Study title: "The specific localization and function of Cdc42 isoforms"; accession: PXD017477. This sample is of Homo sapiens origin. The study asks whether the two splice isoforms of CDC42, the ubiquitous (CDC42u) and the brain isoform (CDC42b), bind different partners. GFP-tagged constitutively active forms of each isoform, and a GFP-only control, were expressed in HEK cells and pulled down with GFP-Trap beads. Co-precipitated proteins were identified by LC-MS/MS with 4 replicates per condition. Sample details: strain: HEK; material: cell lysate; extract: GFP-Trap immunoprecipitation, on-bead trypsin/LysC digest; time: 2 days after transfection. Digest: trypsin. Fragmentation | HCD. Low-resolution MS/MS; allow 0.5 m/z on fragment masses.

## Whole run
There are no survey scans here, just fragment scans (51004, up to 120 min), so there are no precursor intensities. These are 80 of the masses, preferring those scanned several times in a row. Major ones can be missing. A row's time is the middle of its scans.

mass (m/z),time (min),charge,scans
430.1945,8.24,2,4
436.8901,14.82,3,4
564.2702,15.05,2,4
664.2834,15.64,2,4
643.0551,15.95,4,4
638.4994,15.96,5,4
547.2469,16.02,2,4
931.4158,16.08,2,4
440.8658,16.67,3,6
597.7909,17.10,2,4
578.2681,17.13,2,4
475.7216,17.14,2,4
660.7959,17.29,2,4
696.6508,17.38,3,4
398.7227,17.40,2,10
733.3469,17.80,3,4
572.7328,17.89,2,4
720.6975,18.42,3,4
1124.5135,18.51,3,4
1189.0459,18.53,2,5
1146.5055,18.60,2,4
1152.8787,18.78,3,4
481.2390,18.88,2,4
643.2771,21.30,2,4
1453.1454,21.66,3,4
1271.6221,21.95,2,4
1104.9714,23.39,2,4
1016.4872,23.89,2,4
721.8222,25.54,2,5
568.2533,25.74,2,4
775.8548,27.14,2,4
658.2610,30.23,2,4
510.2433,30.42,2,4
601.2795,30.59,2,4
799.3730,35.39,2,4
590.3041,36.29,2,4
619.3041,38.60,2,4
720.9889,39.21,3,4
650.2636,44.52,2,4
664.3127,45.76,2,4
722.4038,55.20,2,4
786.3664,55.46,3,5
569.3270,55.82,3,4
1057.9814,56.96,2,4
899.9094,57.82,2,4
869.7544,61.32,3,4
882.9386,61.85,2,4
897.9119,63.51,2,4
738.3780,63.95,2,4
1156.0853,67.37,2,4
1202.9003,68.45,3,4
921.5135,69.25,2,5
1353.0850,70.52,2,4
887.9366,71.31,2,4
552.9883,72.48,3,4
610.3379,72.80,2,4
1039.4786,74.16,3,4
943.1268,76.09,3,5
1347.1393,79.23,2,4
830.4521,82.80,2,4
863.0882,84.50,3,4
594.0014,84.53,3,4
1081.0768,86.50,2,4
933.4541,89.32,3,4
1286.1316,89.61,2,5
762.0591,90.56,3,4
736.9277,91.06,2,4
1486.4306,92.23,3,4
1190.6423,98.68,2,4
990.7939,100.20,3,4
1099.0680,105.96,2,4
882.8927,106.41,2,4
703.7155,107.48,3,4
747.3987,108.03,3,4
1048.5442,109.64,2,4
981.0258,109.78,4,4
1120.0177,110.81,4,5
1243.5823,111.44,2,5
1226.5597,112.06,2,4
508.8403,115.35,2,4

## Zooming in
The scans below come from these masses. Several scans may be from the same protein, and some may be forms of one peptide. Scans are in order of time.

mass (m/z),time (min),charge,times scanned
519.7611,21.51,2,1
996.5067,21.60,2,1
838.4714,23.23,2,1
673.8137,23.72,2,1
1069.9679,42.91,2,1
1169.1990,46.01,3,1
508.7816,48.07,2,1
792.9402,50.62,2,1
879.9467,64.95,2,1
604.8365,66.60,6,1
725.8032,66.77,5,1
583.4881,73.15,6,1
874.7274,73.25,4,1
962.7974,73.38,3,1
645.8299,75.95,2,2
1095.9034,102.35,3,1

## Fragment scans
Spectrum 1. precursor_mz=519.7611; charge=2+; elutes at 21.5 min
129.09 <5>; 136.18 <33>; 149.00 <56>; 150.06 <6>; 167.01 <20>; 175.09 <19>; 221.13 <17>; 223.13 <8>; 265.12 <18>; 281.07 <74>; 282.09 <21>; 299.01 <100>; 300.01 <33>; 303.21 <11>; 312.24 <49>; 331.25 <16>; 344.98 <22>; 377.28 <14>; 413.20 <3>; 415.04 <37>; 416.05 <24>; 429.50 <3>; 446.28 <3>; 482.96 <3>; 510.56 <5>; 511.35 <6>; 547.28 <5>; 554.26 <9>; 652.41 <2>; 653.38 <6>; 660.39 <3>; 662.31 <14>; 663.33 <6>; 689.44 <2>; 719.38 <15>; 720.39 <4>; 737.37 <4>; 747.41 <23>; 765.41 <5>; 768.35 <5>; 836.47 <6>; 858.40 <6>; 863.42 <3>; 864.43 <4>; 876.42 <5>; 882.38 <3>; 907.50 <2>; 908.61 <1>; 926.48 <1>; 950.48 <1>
Fragment matches: 175.09 y1+; 719.38 y7+; 547.28 b5+; 765.41 b7+; 864.43 b8+; 858.40 y8-NH3+; 303.21 b2-NH3+; 747.41 b7-H2O+; 737.37 a7+; 836.47 a8+; 377.28 y3+ or b3+; 662.31 y6+ or b6+; 720.39 y7+ isotope
Proposed peptide: YRGIGDCVR
Posterior probability: 90%
Not ruled out: n/a

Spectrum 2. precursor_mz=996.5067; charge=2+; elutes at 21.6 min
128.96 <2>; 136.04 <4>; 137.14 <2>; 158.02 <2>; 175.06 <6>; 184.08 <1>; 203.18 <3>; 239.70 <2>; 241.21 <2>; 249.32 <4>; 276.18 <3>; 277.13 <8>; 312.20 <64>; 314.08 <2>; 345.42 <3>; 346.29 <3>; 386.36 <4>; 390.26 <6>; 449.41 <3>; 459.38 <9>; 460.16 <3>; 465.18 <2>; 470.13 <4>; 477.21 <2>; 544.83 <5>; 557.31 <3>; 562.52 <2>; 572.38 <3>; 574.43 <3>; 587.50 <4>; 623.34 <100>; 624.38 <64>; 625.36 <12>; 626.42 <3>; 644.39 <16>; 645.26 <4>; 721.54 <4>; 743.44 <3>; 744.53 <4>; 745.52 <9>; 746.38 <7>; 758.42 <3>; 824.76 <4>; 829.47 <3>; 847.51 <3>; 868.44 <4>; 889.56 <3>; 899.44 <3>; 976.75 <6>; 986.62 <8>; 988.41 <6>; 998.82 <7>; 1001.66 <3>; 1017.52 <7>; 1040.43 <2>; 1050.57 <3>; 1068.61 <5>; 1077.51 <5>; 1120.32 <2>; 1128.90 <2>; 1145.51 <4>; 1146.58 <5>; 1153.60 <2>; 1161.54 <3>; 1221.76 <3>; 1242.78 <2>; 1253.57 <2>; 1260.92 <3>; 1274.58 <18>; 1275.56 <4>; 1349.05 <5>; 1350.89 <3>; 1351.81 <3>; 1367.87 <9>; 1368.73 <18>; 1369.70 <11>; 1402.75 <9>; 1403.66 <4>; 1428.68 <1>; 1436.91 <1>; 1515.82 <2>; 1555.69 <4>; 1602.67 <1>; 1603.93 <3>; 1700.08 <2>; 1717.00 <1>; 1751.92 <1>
Fragment matches: 175.06 y1+; 276.18 y2+; 557.31 y5+; 644.39 y6+; 1017.52 y9+; 1145.51 y10+; 1274.58 y11+; 1402.75 y12+; 1515.82 y13+; 758.42 y13++; 277.13 b2+; 390.26 b3+; 477.21 b4+; 847.51 b7+; 459.38 b4-H2O+; 572.38 b5-H2O+; 829.47 b7-H2O+; 249.32 a2+; 449.41 a4+; 562.52 a5+; 645.26 y6+ isotope; 1275.56 y11+ isotope; 1403.66 y12+ isotope
Proposed peptide: YLLSLKEKEEDSSGHTR
Posterior probability: 99%
Not ruled out: n/a

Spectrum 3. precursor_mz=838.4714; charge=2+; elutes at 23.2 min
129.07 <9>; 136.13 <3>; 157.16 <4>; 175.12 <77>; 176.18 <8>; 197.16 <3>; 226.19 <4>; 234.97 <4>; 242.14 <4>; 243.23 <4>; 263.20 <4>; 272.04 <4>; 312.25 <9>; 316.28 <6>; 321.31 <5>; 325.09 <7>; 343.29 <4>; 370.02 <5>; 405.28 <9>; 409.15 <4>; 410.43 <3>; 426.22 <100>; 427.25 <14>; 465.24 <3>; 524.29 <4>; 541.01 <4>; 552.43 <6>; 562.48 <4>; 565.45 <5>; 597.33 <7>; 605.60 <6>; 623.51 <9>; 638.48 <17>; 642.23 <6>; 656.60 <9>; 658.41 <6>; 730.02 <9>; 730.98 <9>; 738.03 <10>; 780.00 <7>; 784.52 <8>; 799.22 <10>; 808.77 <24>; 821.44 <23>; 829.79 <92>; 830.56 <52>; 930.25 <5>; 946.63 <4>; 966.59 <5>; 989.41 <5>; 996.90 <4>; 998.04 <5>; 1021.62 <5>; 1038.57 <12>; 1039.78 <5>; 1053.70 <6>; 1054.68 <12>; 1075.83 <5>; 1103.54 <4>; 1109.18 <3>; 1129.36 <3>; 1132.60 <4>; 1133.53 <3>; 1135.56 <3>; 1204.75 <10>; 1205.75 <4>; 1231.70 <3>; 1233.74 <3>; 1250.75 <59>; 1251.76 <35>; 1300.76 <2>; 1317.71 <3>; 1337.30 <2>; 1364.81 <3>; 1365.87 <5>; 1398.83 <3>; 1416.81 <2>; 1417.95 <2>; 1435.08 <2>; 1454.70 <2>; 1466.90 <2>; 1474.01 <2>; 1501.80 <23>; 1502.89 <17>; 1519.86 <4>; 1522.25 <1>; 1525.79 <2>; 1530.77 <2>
Fragment matches: 175.12 y1+; 312.25 y2+; 426.22 y3+; 638.48 y5+; 1038.57 b9+; 1135.56 b10+; 1250.75 b11+; 1364.81 b12+; 1501.80 b13+; 157.16 y1-H2O+; 409.15 y3-NH3+; 524.29 y4-NH3+; 1103.54 y9-NH3+; 1317.71 y11-NH3+; 1416.81 y12-NH3+; 1530.77 y13-NH3+; 226.19 b2-NH3+; 325.09 b3-NH3+; 1021.62 b9-NH3+; 1233.74 b11-NH3+; 829.79 precursor-H2O++; 427.25 y3+ isotope; 1251.76 b11+ isotope; 1502.89 b13+ isotope
Proposed peptide: KNVLTNVLRPDNHR
Posterior probability: 90%
Not ruled out: n/a

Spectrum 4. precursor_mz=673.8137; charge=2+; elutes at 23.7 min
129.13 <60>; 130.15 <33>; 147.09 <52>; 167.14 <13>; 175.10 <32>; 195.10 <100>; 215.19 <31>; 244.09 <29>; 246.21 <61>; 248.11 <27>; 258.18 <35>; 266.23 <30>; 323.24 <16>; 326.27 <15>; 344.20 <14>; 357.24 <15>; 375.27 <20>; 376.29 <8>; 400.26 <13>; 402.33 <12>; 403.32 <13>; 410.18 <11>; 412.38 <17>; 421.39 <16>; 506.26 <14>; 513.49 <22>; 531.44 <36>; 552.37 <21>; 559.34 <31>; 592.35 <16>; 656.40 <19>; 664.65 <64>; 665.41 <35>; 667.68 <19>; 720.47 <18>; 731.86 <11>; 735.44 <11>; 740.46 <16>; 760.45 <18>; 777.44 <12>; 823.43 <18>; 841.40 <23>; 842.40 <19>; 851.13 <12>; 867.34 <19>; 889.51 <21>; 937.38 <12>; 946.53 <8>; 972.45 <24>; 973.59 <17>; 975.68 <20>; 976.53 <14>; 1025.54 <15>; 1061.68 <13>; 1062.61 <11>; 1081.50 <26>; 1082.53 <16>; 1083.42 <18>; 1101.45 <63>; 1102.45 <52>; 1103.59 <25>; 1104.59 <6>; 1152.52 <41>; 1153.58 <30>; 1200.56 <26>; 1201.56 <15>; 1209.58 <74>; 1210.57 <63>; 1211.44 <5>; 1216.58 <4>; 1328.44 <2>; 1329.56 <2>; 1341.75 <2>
Fragment matches: 147.09 y1+; 246.21 y2+; 375.27 y3+; 506.26 y4+; 777.44 y7+; 937.38 y9+; 1081.50 y11+; 1152.52 y12+; 1209.58 y13+; 195.10 b2+; 266.23 b3+; 323.24 b4+; 410.18 b5+; 740.46 b9+; 841.40 b10+; 421.39 b10++; 972.45 b11+; 1101.45 b12+; 1200.56 b13+; 129.13 y1-H2O+; 357.24 y3-H2O+; 760.45 y7-NH3+; 248.11 b3-H2O+; 823.43 b10-H2O+; 1083.42 b12-H2O+; 167.14 a2+; 664.65 precursor-H2O++; 973.59 b11+ isotope; 1082.53 y11+ isotope; 1102.45 b12+ isotope; 1153.58 y12+ isotope; 1201.56 b13+ isotope; 1210.57 y13+ isotope
Proposed peptide: HGAGSGCLGTMEVK
Posterior probability: 90%
Not ruled out: n/a

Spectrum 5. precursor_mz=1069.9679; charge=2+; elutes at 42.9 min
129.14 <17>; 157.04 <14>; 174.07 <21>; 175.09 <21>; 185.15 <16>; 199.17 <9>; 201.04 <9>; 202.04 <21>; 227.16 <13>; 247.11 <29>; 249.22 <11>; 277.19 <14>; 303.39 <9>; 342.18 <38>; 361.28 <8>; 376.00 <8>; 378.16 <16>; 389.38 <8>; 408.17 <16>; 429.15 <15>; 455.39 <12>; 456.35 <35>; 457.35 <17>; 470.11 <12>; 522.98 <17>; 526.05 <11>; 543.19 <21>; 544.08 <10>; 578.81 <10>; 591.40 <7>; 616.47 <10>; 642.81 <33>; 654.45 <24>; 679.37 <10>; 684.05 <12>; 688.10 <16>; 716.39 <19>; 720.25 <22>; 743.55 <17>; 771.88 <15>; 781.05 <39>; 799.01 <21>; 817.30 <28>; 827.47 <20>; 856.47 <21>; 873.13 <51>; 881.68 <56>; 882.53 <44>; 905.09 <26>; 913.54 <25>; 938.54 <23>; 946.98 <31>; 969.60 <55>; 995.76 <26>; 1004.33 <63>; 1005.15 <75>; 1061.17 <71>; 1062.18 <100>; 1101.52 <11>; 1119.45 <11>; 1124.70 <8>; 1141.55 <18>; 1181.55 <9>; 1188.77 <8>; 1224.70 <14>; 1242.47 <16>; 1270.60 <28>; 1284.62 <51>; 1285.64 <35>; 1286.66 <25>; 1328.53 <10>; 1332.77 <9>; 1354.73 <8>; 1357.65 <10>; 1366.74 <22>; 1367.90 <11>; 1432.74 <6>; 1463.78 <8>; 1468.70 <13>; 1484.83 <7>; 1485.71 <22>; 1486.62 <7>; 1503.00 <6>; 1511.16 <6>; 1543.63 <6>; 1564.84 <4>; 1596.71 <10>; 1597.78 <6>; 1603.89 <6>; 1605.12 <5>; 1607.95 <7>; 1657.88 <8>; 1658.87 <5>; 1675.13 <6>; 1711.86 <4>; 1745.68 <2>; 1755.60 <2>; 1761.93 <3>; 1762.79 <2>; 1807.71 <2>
Fragment matches: 247.11 y2+; 378.16 y3+; 654.45 y5+; 1468.70 y13+; 1596.71 y14+; 799.01 y14++; 1711.86 y15+; 856.47 y15++; 969.60 y17++; 202.04 b2+; 543.19 b5+; 827.47 b7+; 1141.55 b11+; 1270.60 b12+; 1357.65 b13+; 679.37 b13++; 1485.71 b14+; 743.55 b14++; 1761.93 b16+; 881.68 b16++; 946.98 b17++; 361.28 y3-NH3+; 185.15 b2-NH3+; 526.05 b5-NH3+; 938.54 b9-NH3+; 174.07 a2+; 1004.33 b18++ or y18-H2O++; 1061.17 precursor-H2O++; 1486.62 b14+ isotope; 1597.78 y14+ isotope; 1762.79 b16+ isotope
Proposed peptide: NSPEDKRAGGEESQFEMDI
Posterior probability: 99%
Not ruled out: n/a

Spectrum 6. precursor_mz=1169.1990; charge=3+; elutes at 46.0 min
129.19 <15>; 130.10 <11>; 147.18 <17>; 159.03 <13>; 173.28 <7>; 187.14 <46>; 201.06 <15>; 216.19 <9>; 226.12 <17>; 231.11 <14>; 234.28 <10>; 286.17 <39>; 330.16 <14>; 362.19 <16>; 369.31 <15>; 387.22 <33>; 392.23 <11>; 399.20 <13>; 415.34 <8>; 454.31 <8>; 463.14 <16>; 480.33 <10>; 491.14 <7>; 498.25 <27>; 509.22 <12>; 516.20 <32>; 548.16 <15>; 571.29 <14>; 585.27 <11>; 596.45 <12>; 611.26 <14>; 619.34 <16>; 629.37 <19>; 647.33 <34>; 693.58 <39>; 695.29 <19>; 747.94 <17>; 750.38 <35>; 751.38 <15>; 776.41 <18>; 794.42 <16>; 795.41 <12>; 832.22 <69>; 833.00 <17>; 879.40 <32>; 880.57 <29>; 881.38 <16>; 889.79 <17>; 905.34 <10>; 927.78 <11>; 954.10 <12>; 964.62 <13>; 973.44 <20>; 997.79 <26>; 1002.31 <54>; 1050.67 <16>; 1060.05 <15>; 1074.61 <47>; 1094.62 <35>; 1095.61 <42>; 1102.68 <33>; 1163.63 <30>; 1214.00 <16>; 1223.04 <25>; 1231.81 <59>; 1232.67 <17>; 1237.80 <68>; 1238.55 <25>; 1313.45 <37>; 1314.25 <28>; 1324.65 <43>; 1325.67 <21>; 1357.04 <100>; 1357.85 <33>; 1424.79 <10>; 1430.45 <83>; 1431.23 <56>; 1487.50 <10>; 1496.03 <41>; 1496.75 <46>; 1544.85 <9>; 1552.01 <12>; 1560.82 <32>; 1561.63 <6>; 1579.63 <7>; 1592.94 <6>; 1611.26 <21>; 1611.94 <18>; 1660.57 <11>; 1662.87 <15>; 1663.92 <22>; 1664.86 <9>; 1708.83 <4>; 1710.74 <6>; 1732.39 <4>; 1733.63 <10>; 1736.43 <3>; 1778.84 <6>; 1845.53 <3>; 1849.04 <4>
Fragment matches: 147.18 y1+; 234.28 y2+; 392.23 y4+; 463.14 y5+; 750.38 y8+; 879.40 y9+; 1094.62 y11+; 1324.65 y13+; 747.94 y15++; 1662.87 y17+; 832.22 y17++; 889.79 y18++; 1002.31 y20++; 1102.68 y22++; 1231.81 y24++; 1313.45 y25++; 1357.04 y26++; 1430.45 y27++; 1496.03 y28++; 1074.61 y30+++; 1660.57 y31++; 187.14 b2+; 286.17 b3+; 387.22 b4+; 516.20 b5+; 647.33 b6+; 794.42 b7+; 129.19 y1-H2O+; 216.19 y2-H2O+; 498.25 b5-H2O+; 629.37 b6-H2O+; 776.41 b7-H2O+; 1710.74 b15-H2O+; 159.03 a2+; 619.34 a6+; 997.79 y28+++ or b18-H2O++; 751.38 y8+ isotope; 1325.67 y13+ isotope
Proposed peptide: GEVTEMFSYEESNPKDPAAVTESKEGTEASASK
Posterior probability: 99%
Not ruled out: n/a

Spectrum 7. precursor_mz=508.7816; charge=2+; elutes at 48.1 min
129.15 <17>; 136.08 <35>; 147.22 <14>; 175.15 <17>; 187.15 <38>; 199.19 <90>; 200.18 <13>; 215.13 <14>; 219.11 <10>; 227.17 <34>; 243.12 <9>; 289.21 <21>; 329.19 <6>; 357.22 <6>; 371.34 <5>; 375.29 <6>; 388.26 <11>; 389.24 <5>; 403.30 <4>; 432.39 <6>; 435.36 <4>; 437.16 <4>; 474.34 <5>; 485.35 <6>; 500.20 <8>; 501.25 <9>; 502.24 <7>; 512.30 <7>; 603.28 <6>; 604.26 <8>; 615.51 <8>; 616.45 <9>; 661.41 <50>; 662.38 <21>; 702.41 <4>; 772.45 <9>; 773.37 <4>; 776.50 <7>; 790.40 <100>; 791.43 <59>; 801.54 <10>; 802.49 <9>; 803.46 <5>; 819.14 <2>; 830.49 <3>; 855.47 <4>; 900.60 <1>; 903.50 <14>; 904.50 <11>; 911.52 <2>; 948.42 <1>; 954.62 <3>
Fragment matches: 175.15 y1+; 289.21 y3+; 388.26 y4+; 501.25 y5+; 604.26 y6+; 661.41 y7+; 790.40 y8+; 903.50 y9+; 227.17 b2+; 215.13 y2-NH3+; 772.45 y8-H2O+; 199.19 a2+; 662.38 y7+ isotope; 791.43 y8+ isotope
Proposed peptide: LLEGCLVGGR
Posterior probability: 90%
Not ruled out: n/a

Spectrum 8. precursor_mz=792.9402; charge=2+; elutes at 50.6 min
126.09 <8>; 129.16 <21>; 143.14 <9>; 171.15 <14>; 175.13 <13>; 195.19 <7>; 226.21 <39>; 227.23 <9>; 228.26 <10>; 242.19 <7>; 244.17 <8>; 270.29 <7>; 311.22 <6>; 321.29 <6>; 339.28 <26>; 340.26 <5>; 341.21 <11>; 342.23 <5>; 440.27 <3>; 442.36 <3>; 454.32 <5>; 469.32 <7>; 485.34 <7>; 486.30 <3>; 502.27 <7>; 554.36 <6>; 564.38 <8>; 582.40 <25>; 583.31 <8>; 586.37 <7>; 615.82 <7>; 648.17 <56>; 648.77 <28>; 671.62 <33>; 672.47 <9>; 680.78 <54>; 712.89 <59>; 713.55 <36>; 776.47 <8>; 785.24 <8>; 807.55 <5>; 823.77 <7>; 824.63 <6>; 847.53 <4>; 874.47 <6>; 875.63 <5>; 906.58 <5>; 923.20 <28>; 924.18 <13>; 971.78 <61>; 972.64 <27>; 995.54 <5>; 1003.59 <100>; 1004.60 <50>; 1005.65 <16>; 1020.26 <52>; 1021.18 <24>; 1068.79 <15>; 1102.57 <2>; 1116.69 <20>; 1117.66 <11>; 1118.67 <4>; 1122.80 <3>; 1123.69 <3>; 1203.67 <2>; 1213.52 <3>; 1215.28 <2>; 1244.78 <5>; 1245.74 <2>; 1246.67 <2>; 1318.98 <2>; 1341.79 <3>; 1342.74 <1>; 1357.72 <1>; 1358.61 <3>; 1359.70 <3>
Fragment matches: 175.13 y1+; 807.55 y6+; 906.58 y7+; 1003.59 y8+; 502.27 y8++; 1116.69 y9+; 1244.78 y10+; 1341.79 y11+; 671.62 y11++; 129.16 b2+; 244.17 b3+; 341.21 b4+; 469.32 b5+; 582.40 b6+; 226.21 b3-H2O+; 564.38 b6-H2O+; 874.47 b9-NH3+; 554.36 a6+; 583.31 b6+ isotope; 1004.60 y8+ isotope; 1117.66 y9+ isotope; 1245.74 y10+ isotope; 1342.74 y11+ isotope
Proposed peptide: AGDPKLPVLYQVER
Posterior probability: 99%
Not ruled out: n/a

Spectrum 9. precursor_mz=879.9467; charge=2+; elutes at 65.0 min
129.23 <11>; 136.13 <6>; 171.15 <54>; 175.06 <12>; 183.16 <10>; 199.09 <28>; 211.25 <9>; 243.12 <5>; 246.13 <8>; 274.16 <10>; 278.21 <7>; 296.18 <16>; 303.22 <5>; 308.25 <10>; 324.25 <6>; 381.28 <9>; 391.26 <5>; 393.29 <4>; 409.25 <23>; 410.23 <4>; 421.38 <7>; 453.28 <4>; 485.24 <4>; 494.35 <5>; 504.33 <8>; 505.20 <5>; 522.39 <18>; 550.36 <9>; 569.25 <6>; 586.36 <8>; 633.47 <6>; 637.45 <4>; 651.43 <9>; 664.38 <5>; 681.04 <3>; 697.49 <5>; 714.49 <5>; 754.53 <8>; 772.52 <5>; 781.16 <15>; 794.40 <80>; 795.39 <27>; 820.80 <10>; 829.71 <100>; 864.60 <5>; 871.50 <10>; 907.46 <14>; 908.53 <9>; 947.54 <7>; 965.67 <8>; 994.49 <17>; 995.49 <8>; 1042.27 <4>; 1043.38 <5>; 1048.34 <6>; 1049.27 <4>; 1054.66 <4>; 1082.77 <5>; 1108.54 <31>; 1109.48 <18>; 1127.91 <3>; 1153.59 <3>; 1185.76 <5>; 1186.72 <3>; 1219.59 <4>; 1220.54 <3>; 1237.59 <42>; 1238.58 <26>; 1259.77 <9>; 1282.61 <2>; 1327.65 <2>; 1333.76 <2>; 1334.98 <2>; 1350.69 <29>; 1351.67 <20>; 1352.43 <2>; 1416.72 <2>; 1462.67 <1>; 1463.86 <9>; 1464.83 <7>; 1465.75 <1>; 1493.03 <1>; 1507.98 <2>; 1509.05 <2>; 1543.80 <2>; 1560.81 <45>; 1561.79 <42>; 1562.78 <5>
Fragment matches: 175.06 y1+; 303.22 y2+; 569.25 y4+; 794.40 y6+; 907.46 y7+; 994.49 y8+; 1108.54 y9+; 1237.59 y10+; 1350.69 y11+; 1463.86 y12+; 1560.81 y13+; 781.16 y13++; 829.71 y14++; 199.09 b2+; 296.18 b3+; 409.25 b4+; 522.39 b5+; 651.43 b6+; 965.67 b9+; 1219.59 y10-H2O+; 1543.80 y13-NH3+; 278.21 b3-H2O+; 391.26 b4-H2O+; 504.33 b5-H2O+; 633.47 b6-H2O+; 947.54 b9-H2O+; 171.15 a2+; 381.28 a4+; 494.35 a5+; 136.13 imm Y; 410.23 b4+ isotope; 795.39 y6+ isotope; 908.53 y7+ isotope; 995.49 y8+ isotope; 1109.48 y9+ isotope; 1238.58 y10+ isotope; 1351.67 y11+ isotope; 1464.83 y12+ isotope; 1561.79 y13+ isotope
Proposed peptide: TPPLLENSLPQCYQR
Posterior probability: 90%
Not ruled out: n/a

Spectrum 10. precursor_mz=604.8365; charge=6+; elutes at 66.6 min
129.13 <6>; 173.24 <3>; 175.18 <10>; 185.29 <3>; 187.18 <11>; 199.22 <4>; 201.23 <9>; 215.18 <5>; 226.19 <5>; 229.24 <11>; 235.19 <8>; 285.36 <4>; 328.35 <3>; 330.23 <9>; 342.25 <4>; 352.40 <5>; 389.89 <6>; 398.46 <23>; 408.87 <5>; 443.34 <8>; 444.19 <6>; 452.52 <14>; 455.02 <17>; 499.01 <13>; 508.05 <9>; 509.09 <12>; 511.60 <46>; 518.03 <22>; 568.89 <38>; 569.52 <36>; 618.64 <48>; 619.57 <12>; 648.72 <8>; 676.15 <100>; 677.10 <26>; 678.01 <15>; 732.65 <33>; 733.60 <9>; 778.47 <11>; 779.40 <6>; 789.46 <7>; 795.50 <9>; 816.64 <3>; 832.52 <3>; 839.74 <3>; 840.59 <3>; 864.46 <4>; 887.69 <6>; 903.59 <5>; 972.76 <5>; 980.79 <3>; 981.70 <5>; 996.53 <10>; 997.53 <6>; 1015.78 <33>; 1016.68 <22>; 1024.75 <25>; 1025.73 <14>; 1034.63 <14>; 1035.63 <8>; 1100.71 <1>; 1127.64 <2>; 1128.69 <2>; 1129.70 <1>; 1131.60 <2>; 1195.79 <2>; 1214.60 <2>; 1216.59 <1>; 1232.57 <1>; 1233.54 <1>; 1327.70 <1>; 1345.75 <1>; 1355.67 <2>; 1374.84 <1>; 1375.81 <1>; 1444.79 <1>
Fragment matches: 175.18 y1+; 569.52 y4+; 285.36 y4++; 795.50 y6+; 398.46 y6++; 455.02 y7++; 511.60 y8++; 568.89 y9++; 618.64 y10++; 676.15 y11++; 732.65 y12++; 832.52 y14++; 864.46 y22+++; 129.13 b2++; 352.40 b6++; 816.64 b7+; 408.87 b7++; 903.59 b8+; 452.52 b8++; 1034.63 b9+; 518.03 b9++; 1374.84 b12+; 839.74 b14++; 1024.75 b18++; 778.47 y6-NH3+; 509.09 b9-H2O++; 1015.78 b18-H2O++; 229.24 a2+; 779.40 y6-NH3+ isotope; 1035.63 b9+ isotope; 1375.81 b12+ isotope
Proposed peptide: KKPHIVISMPQDFRPVSSIIDVDILPETHRR
Posterior probability: 99%
Not ruled out: n/a

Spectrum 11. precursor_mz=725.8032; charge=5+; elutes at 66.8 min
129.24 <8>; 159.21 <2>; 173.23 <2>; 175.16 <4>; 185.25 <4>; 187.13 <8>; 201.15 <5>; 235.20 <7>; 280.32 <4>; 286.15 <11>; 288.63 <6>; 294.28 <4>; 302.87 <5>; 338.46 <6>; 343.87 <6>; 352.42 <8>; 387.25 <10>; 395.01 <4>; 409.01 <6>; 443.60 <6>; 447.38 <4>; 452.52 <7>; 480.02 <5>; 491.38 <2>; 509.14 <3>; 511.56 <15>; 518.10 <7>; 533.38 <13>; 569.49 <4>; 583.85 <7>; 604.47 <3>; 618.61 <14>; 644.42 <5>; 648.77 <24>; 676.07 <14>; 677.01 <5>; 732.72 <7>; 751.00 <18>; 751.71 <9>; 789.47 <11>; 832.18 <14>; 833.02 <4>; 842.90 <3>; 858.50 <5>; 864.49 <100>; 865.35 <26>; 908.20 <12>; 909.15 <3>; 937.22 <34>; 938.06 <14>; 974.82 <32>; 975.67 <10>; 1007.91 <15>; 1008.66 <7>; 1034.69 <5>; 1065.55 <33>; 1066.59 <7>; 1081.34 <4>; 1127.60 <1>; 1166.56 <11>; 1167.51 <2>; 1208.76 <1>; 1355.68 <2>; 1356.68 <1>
Fragment matches: 175.16 y1+; 511.56 y8++; 618.61 y10++; 676.07 y11++; 751.00 y19+++; 864.49 y22+++; 1007.91 y26+++; 129.24 b2++; 491.38 b4+; 604.47 b5+; 302.87 b5++; 352.42 b6++; 409.01 b7++; 452.52 b8++; 1034.69 b9+; 518.10 b9++; 1081.34 b19++; 832.18 y21+++ or y14++; 908.20 y23+++ or y7+; 937.22 y24+++ or b16++
Proposed peptide: KKPHIVISMPQDFRPVSSIIDVDILPETHRR isolated at M+1
Posterior probability: 80%
Not ruled out: n/a

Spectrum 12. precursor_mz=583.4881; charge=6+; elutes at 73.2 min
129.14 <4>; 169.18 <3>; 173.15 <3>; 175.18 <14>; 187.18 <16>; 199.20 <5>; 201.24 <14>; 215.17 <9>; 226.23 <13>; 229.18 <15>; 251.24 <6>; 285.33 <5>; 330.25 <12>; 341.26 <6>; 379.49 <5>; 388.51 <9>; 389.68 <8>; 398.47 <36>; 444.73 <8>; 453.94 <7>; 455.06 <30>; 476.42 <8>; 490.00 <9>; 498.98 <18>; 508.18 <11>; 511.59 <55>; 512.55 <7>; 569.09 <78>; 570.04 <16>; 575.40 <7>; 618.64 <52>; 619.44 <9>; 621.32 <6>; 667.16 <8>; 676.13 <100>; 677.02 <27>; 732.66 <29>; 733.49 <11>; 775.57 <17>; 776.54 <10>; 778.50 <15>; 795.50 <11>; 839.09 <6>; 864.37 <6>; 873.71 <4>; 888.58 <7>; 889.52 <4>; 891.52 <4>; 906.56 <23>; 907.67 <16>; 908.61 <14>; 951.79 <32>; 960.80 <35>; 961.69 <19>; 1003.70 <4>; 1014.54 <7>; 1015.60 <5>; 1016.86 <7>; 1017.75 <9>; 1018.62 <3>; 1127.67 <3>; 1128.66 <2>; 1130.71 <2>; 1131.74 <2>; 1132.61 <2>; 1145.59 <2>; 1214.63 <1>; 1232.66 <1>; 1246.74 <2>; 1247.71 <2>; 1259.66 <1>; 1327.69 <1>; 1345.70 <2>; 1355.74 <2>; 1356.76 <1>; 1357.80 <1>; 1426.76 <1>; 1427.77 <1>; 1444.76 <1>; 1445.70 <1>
Relative to scan 10, this peptide measures about 128.09 Da lighter. The peaks in common include that scan's y6+, y6++, y7++, y8++, y9++, y10++, y11++ and y12++. Moved by the same mass, divided by the ion's charge: that scan's b8+ to 775.57 (b7+ here), b8++ to 388.51 (b7++ here), b9+ to 906.56 (b8+ here), b9++ to 453.94 (b8++ here), b12+ to 1246.74 (b11+ here).
Fragment matches: 175.18 y1+; 285.33 y4++; 795.50 y6+; 398.47 y6++; 908.61 y7+; 455.06 y7++; 511.59 y8++; 569.09 y9++; 618.64 y10++; 676.13 y11++; 732.66 y12++; 226.23 b2+; 476.42 b4+; 575.40 b5+; 775.57 b7+; 388.51 b7++; 906.56 b8+; 453.94 b8++; 1131.74 b10+; 1246.74 b11+; 873.71 b15++; 960.80 b17++; 778.50 y6-NH3+; 891.52 y7-NH3+; 888.58 b8-H2O+; 951.79 b17-H2O++; 776.54 b7+ isotope; 907.67 b8+ isotope; 1132.61 b10+ isotope
Proposed peptide: KPHIVISMPQDFRPVSSIIDVDILPETHRR
Posterior probability: 99%
Not ruled out: n/a

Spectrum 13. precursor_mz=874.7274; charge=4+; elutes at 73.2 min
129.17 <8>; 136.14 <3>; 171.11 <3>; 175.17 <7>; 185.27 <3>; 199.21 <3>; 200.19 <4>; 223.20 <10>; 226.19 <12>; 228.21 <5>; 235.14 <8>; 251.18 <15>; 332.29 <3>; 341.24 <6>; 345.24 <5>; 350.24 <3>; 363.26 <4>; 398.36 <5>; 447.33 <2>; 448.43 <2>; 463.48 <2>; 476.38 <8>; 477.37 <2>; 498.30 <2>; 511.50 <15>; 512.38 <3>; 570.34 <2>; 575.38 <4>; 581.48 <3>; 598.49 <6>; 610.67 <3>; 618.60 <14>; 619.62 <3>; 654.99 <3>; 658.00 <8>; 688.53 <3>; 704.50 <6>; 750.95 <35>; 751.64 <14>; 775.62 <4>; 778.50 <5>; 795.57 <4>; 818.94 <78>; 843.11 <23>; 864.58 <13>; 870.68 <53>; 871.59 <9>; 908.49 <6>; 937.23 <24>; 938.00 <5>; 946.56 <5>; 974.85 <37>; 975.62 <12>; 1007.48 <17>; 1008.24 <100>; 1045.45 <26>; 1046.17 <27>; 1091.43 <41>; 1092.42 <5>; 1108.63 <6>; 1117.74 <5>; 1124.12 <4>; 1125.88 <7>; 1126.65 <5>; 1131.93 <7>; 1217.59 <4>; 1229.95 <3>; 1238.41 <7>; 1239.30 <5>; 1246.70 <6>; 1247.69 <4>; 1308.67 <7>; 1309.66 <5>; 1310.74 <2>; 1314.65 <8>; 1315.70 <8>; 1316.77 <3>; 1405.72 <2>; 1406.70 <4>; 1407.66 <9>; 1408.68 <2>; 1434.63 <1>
Same neutral mass as scan 12, in a different charge state and at about the same time. Shared peaks include scan 12's b5+, b11+, y1+, y6+, y6++, y7+, y8++ and y10++.
Fragment matches: 175.17 y1+; 235.14 y3++; 795.57 y6+; 398.36 y6++; 908.49 y7+; 511.50 y8++; 618.60 y10++; 1125.88 y19++; 750.95 y19+++; 937.23 y24+++; 974.85 y25+++; 1045.45 y27+++; 226.19 b2+; 363.26 b3+; 476.38 b4+; 575.38 b5+; 688.53 b6+; 1246.70 b11+; 1217.59 y10-H2O+; 1008.24 b18-H2O++; 864.58 b15-H2O++ or y22+++; 477.37 b4+ isotope; 1247.69 b11+ isotope
Proposed peptide: KPHIVISMPQDFRPVSSIIDVDILPETHRR
Posterior probability: 99%
Not ruled out: n/a

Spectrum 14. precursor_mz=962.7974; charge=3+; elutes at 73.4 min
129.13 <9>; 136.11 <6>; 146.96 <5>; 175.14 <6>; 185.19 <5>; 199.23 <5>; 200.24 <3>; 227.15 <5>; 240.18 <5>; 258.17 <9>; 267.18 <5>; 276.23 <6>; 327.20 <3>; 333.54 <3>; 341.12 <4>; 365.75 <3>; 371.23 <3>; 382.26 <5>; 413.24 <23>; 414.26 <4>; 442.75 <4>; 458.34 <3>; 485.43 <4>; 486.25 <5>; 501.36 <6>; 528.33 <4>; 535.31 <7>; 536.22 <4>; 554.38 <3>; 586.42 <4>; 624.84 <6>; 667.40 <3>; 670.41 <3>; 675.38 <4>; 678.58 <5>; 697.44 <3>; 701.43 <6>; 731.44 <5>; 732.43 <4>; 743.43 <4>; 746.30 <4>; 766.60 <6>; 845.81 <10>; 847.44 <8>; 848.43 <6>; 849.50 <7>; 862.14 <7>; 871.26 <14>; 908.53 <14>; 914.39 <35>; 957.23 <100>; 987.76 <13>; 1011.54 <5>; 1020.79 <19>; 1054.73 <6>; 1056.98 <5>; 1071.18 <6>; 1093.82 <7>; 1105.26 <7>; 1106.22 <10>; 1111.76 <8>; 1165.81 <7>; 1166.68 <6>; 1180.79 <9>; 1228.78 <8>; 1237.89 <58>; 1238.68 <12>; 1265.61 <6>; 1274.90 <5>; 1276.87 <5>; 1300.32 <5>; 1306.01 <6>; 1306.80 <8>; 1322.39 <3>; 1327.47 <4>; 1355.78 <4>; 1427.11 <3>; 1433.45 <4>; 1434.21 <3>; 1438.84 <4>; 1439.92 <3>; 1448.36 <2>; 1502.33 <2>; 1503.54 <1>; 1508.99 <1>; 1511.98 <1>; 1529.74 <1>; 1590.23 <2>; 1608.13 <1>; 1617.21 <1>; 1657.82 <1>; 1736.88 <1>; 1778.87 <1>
Fragment matches: 146.96 y1+; 276.23 y2+; 413.24 y3+; 528.33 y4+; 675.38 y5+; 746.30 y6+; 847.44 y7+; 766.60 y12++; 987.76 y16++; 1093.82 y18++; 341.12 b3+; 701.43 b6+; 1355.78 b12+; 678.58 b12++; 1020.79 b17++; 1071.18 b18++; 1106.22 b19++; 1237.89 b21++; 914.39 b23+++; 129.13 y1-H2O+; 258.17 y2-H2O+; 1228.78 b21-H2O++; 871.26 b22+++ or y14-H2O++; 908.53 b23-NH3+++ or b23-H2O+++; 957.23 precursor-H2O+++; 414.26 y3+ isotope
Proposed peptide: NPEGRFPDLTVELNRWDTAFDHEK
Posterior probability: 99%
Not ruled out: n/a

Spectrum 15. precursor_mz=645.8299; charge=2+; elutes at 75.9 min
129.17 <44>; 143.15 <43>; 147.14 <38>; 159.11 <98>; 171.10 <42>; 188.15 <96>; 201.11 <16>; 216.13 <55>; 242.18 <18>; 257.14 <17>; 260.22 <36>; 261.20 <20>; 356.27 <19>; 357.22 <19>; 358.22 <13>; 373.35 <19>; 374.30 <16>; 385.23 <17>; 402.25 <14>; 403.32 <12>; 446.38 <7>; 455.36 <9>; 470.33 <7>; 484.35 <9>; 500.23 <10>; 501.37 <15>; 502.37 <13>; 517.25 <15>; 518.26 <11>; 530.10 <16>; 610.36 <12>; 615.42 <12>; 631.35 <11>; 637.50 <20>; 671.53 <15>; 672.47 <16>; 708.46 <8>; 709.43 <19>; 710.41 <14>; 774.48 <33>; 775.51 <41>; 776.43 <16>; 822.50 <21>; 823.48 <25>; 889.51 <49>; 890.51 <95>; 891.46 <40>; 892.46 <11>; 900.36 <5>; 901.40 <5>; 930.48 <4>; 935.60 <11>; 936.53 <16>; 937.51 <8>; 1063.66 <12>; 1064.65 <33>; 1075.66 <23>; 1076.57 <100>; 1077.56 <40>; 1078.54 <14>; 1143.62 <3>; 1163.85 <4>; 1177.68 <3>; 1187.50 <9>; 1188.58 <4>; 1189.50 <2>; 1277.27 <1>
Fragment matches: 147.14 y1+; 260.22 y2+; 373.35 y3+; 501.37 y4+; 671.53 y6+; 774.48 y7+; 889.51 y8+; 1075.66 y9+; 216.13 b2+; 402.25 b3+; 517.25 b4+; 129.17 y1-H2O+; 242.18 y2-H2O+; 356.27 y3-NH3+; 484.35 y4-NH3+; 385.23 b3-NH3+; 500.23 b4-NH3+; 900.36 b8-H2O+; 901.40 b8-NH3+; 188.15 a2+; 159.11 imm W
Proposed peptide: NTWDCGLQILK
Posterior probability: 90%
Not ruled out: n/a

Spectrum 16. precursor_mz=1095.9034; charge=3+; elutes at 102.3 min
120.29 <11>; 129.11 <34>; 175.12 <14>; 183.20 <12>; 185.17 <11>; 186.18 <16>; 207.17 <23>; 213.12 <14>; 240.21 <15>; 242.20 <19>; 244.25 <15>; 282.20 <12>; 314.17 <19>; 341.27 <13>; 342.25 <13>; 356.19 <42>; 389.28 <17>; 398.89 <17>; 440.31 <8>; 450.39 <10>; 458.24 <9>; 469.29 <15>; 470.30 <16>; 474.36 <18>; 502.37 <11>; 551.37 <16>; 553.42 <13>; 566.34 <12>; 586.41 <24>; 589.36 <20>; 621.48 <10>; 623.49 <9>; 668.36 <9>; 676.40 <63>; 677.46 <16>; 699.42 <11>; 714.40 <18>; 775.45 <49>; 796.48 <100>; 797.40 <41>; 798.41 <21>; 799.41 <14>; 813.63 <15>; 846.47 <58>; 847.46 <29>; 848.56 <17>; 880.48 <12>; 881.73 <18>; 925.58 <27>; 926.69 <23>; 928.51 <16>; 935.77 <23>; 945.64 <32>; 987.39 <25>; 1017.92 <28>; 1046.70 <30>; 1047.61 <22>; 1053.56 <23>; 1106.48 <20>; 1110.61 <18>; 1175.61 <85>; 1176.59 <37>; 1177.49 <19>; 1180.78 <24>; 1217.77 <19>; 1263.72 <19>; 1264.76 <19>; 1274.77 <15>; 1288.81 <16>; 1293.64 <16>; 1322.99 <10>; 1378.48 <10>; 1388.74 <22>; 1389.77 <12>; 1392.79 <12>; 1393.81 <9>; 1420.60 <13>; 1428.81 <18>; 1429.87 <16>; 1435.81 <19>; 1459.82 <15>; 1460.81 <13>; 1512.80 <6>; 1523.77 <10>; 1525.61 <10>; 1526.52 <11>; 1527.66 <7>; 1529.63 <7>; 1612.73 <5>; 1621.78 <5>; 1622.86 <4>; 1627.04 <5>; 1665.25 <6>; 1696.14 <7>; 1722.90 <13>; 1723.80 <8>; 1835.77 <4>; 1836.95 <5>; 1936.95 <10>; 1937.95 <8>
Fragment matches: 175.12 y1+; 589.36 y5+; 676.40 y6+; 775.45 y7+; 846.47 y8+; 945.64 y9+; 1046.70 y10+; 1175.61 y11+; 1274.77 y12+; 1388.74 y13+; 1459.82 y14+; 242.20 b2+; 1428.81 b14+; 1627.04 b16+; 928.51 y9-NH3+; 566.34 b5-NH3+; 474.36 y4-H2O+ or b9-H2O++; 677.46 y6+ isotope; 847.46 y8+ isotope; 1047.61 y10+ isotope; 1176.59 y11+ isotope; 1389.77 y13+ isotope; 1429.87 b14+ isotope; 1460.81 y14+ isotope
Proposed peptide: LKPPFPADVGVFGCPTTVANVETVAVSPTICR
Posterior probability: 90%
Not ruled out: n/a

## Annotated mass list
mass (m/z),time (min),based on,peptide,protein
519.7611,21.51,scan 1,YRGIGDCVR,SLC25A1
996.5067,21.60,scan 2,YLLSLKEKEEDSSGHTR,MSH6
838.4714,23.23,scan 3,KNVLTNVLRPDNHR,PARD6B
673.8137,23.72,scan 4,HGAGSGCLGTMEVK,PARD6B
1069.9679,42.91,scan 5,NSPEDKRAGGEESQFEMDI,EIF4EBP1
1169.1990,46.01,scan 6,GEVTEMFSYEESNPKDPAAVTESKEGTEASASK,HM13
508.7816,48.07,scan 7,LLEGCLVGGR,NDUFV1
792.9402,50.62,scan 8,AGDPKLPVLYQVER,ACOT8
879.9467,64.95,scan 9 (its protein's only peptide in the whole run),TPPLLENSLPQCYQR,SLC30A7 (rests on one peptide)
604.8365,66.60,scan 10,KKPHIVISMPQDFRPVSSIIDVDILPETHRR,PARD6B
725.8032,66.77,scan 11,KKPHIVISMPQDFRPVSSIIDVDILPETHRR isolated at M+1 (uncertain),"PARD6B, if the peptide is right"
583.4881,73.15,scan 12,KPHIVISMPQDFRPVSSIIDVDILPETHRR,PARD6B
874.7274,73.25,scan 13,KPHIVISMPQDFRPVSSIIDVDILPETHRR,PARD6B
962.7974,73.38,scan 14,NPEGRFPDLTVELNRWDTAFDHEK,MSH6
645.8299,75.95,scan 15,NTWDCGLQILK,SLC25A1
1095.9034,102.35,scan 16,LKPPFPADVGVFGCPTTVANVETVAVSPTICR,NDUFV1

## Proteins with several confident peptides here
- Scans 1 and 15: 2 peptides of Tricarboxylate transport protein, mitochondrial (SLC25A1, P53007). These scans cover residues 64-72 and 258-268 of its 311 residues.
- Scans 2 and 14: 2 peptides of DNA mismatch repair protein Msh6 (MSH6, P52701). These scans cover residues 538-554 and 897-920 of its 1360 residues.
- Scans 3, 4, 10, 12 and 13: 4 peptides of Partitioning defective 6 homolog beta (PARD6B, Q9BYG5). These scans cover residues 7-20 and 113-157 of its 372 residues. Scan 11 may belong here too.
- Scans 7 and 16: 2 peptides of NADH dehydrogenase [ubiquinone] flavoprotein 1, mitochondrial (NDUFV1, P49821). These scans cover residues 138-147 and 225-256 of its 464 residues.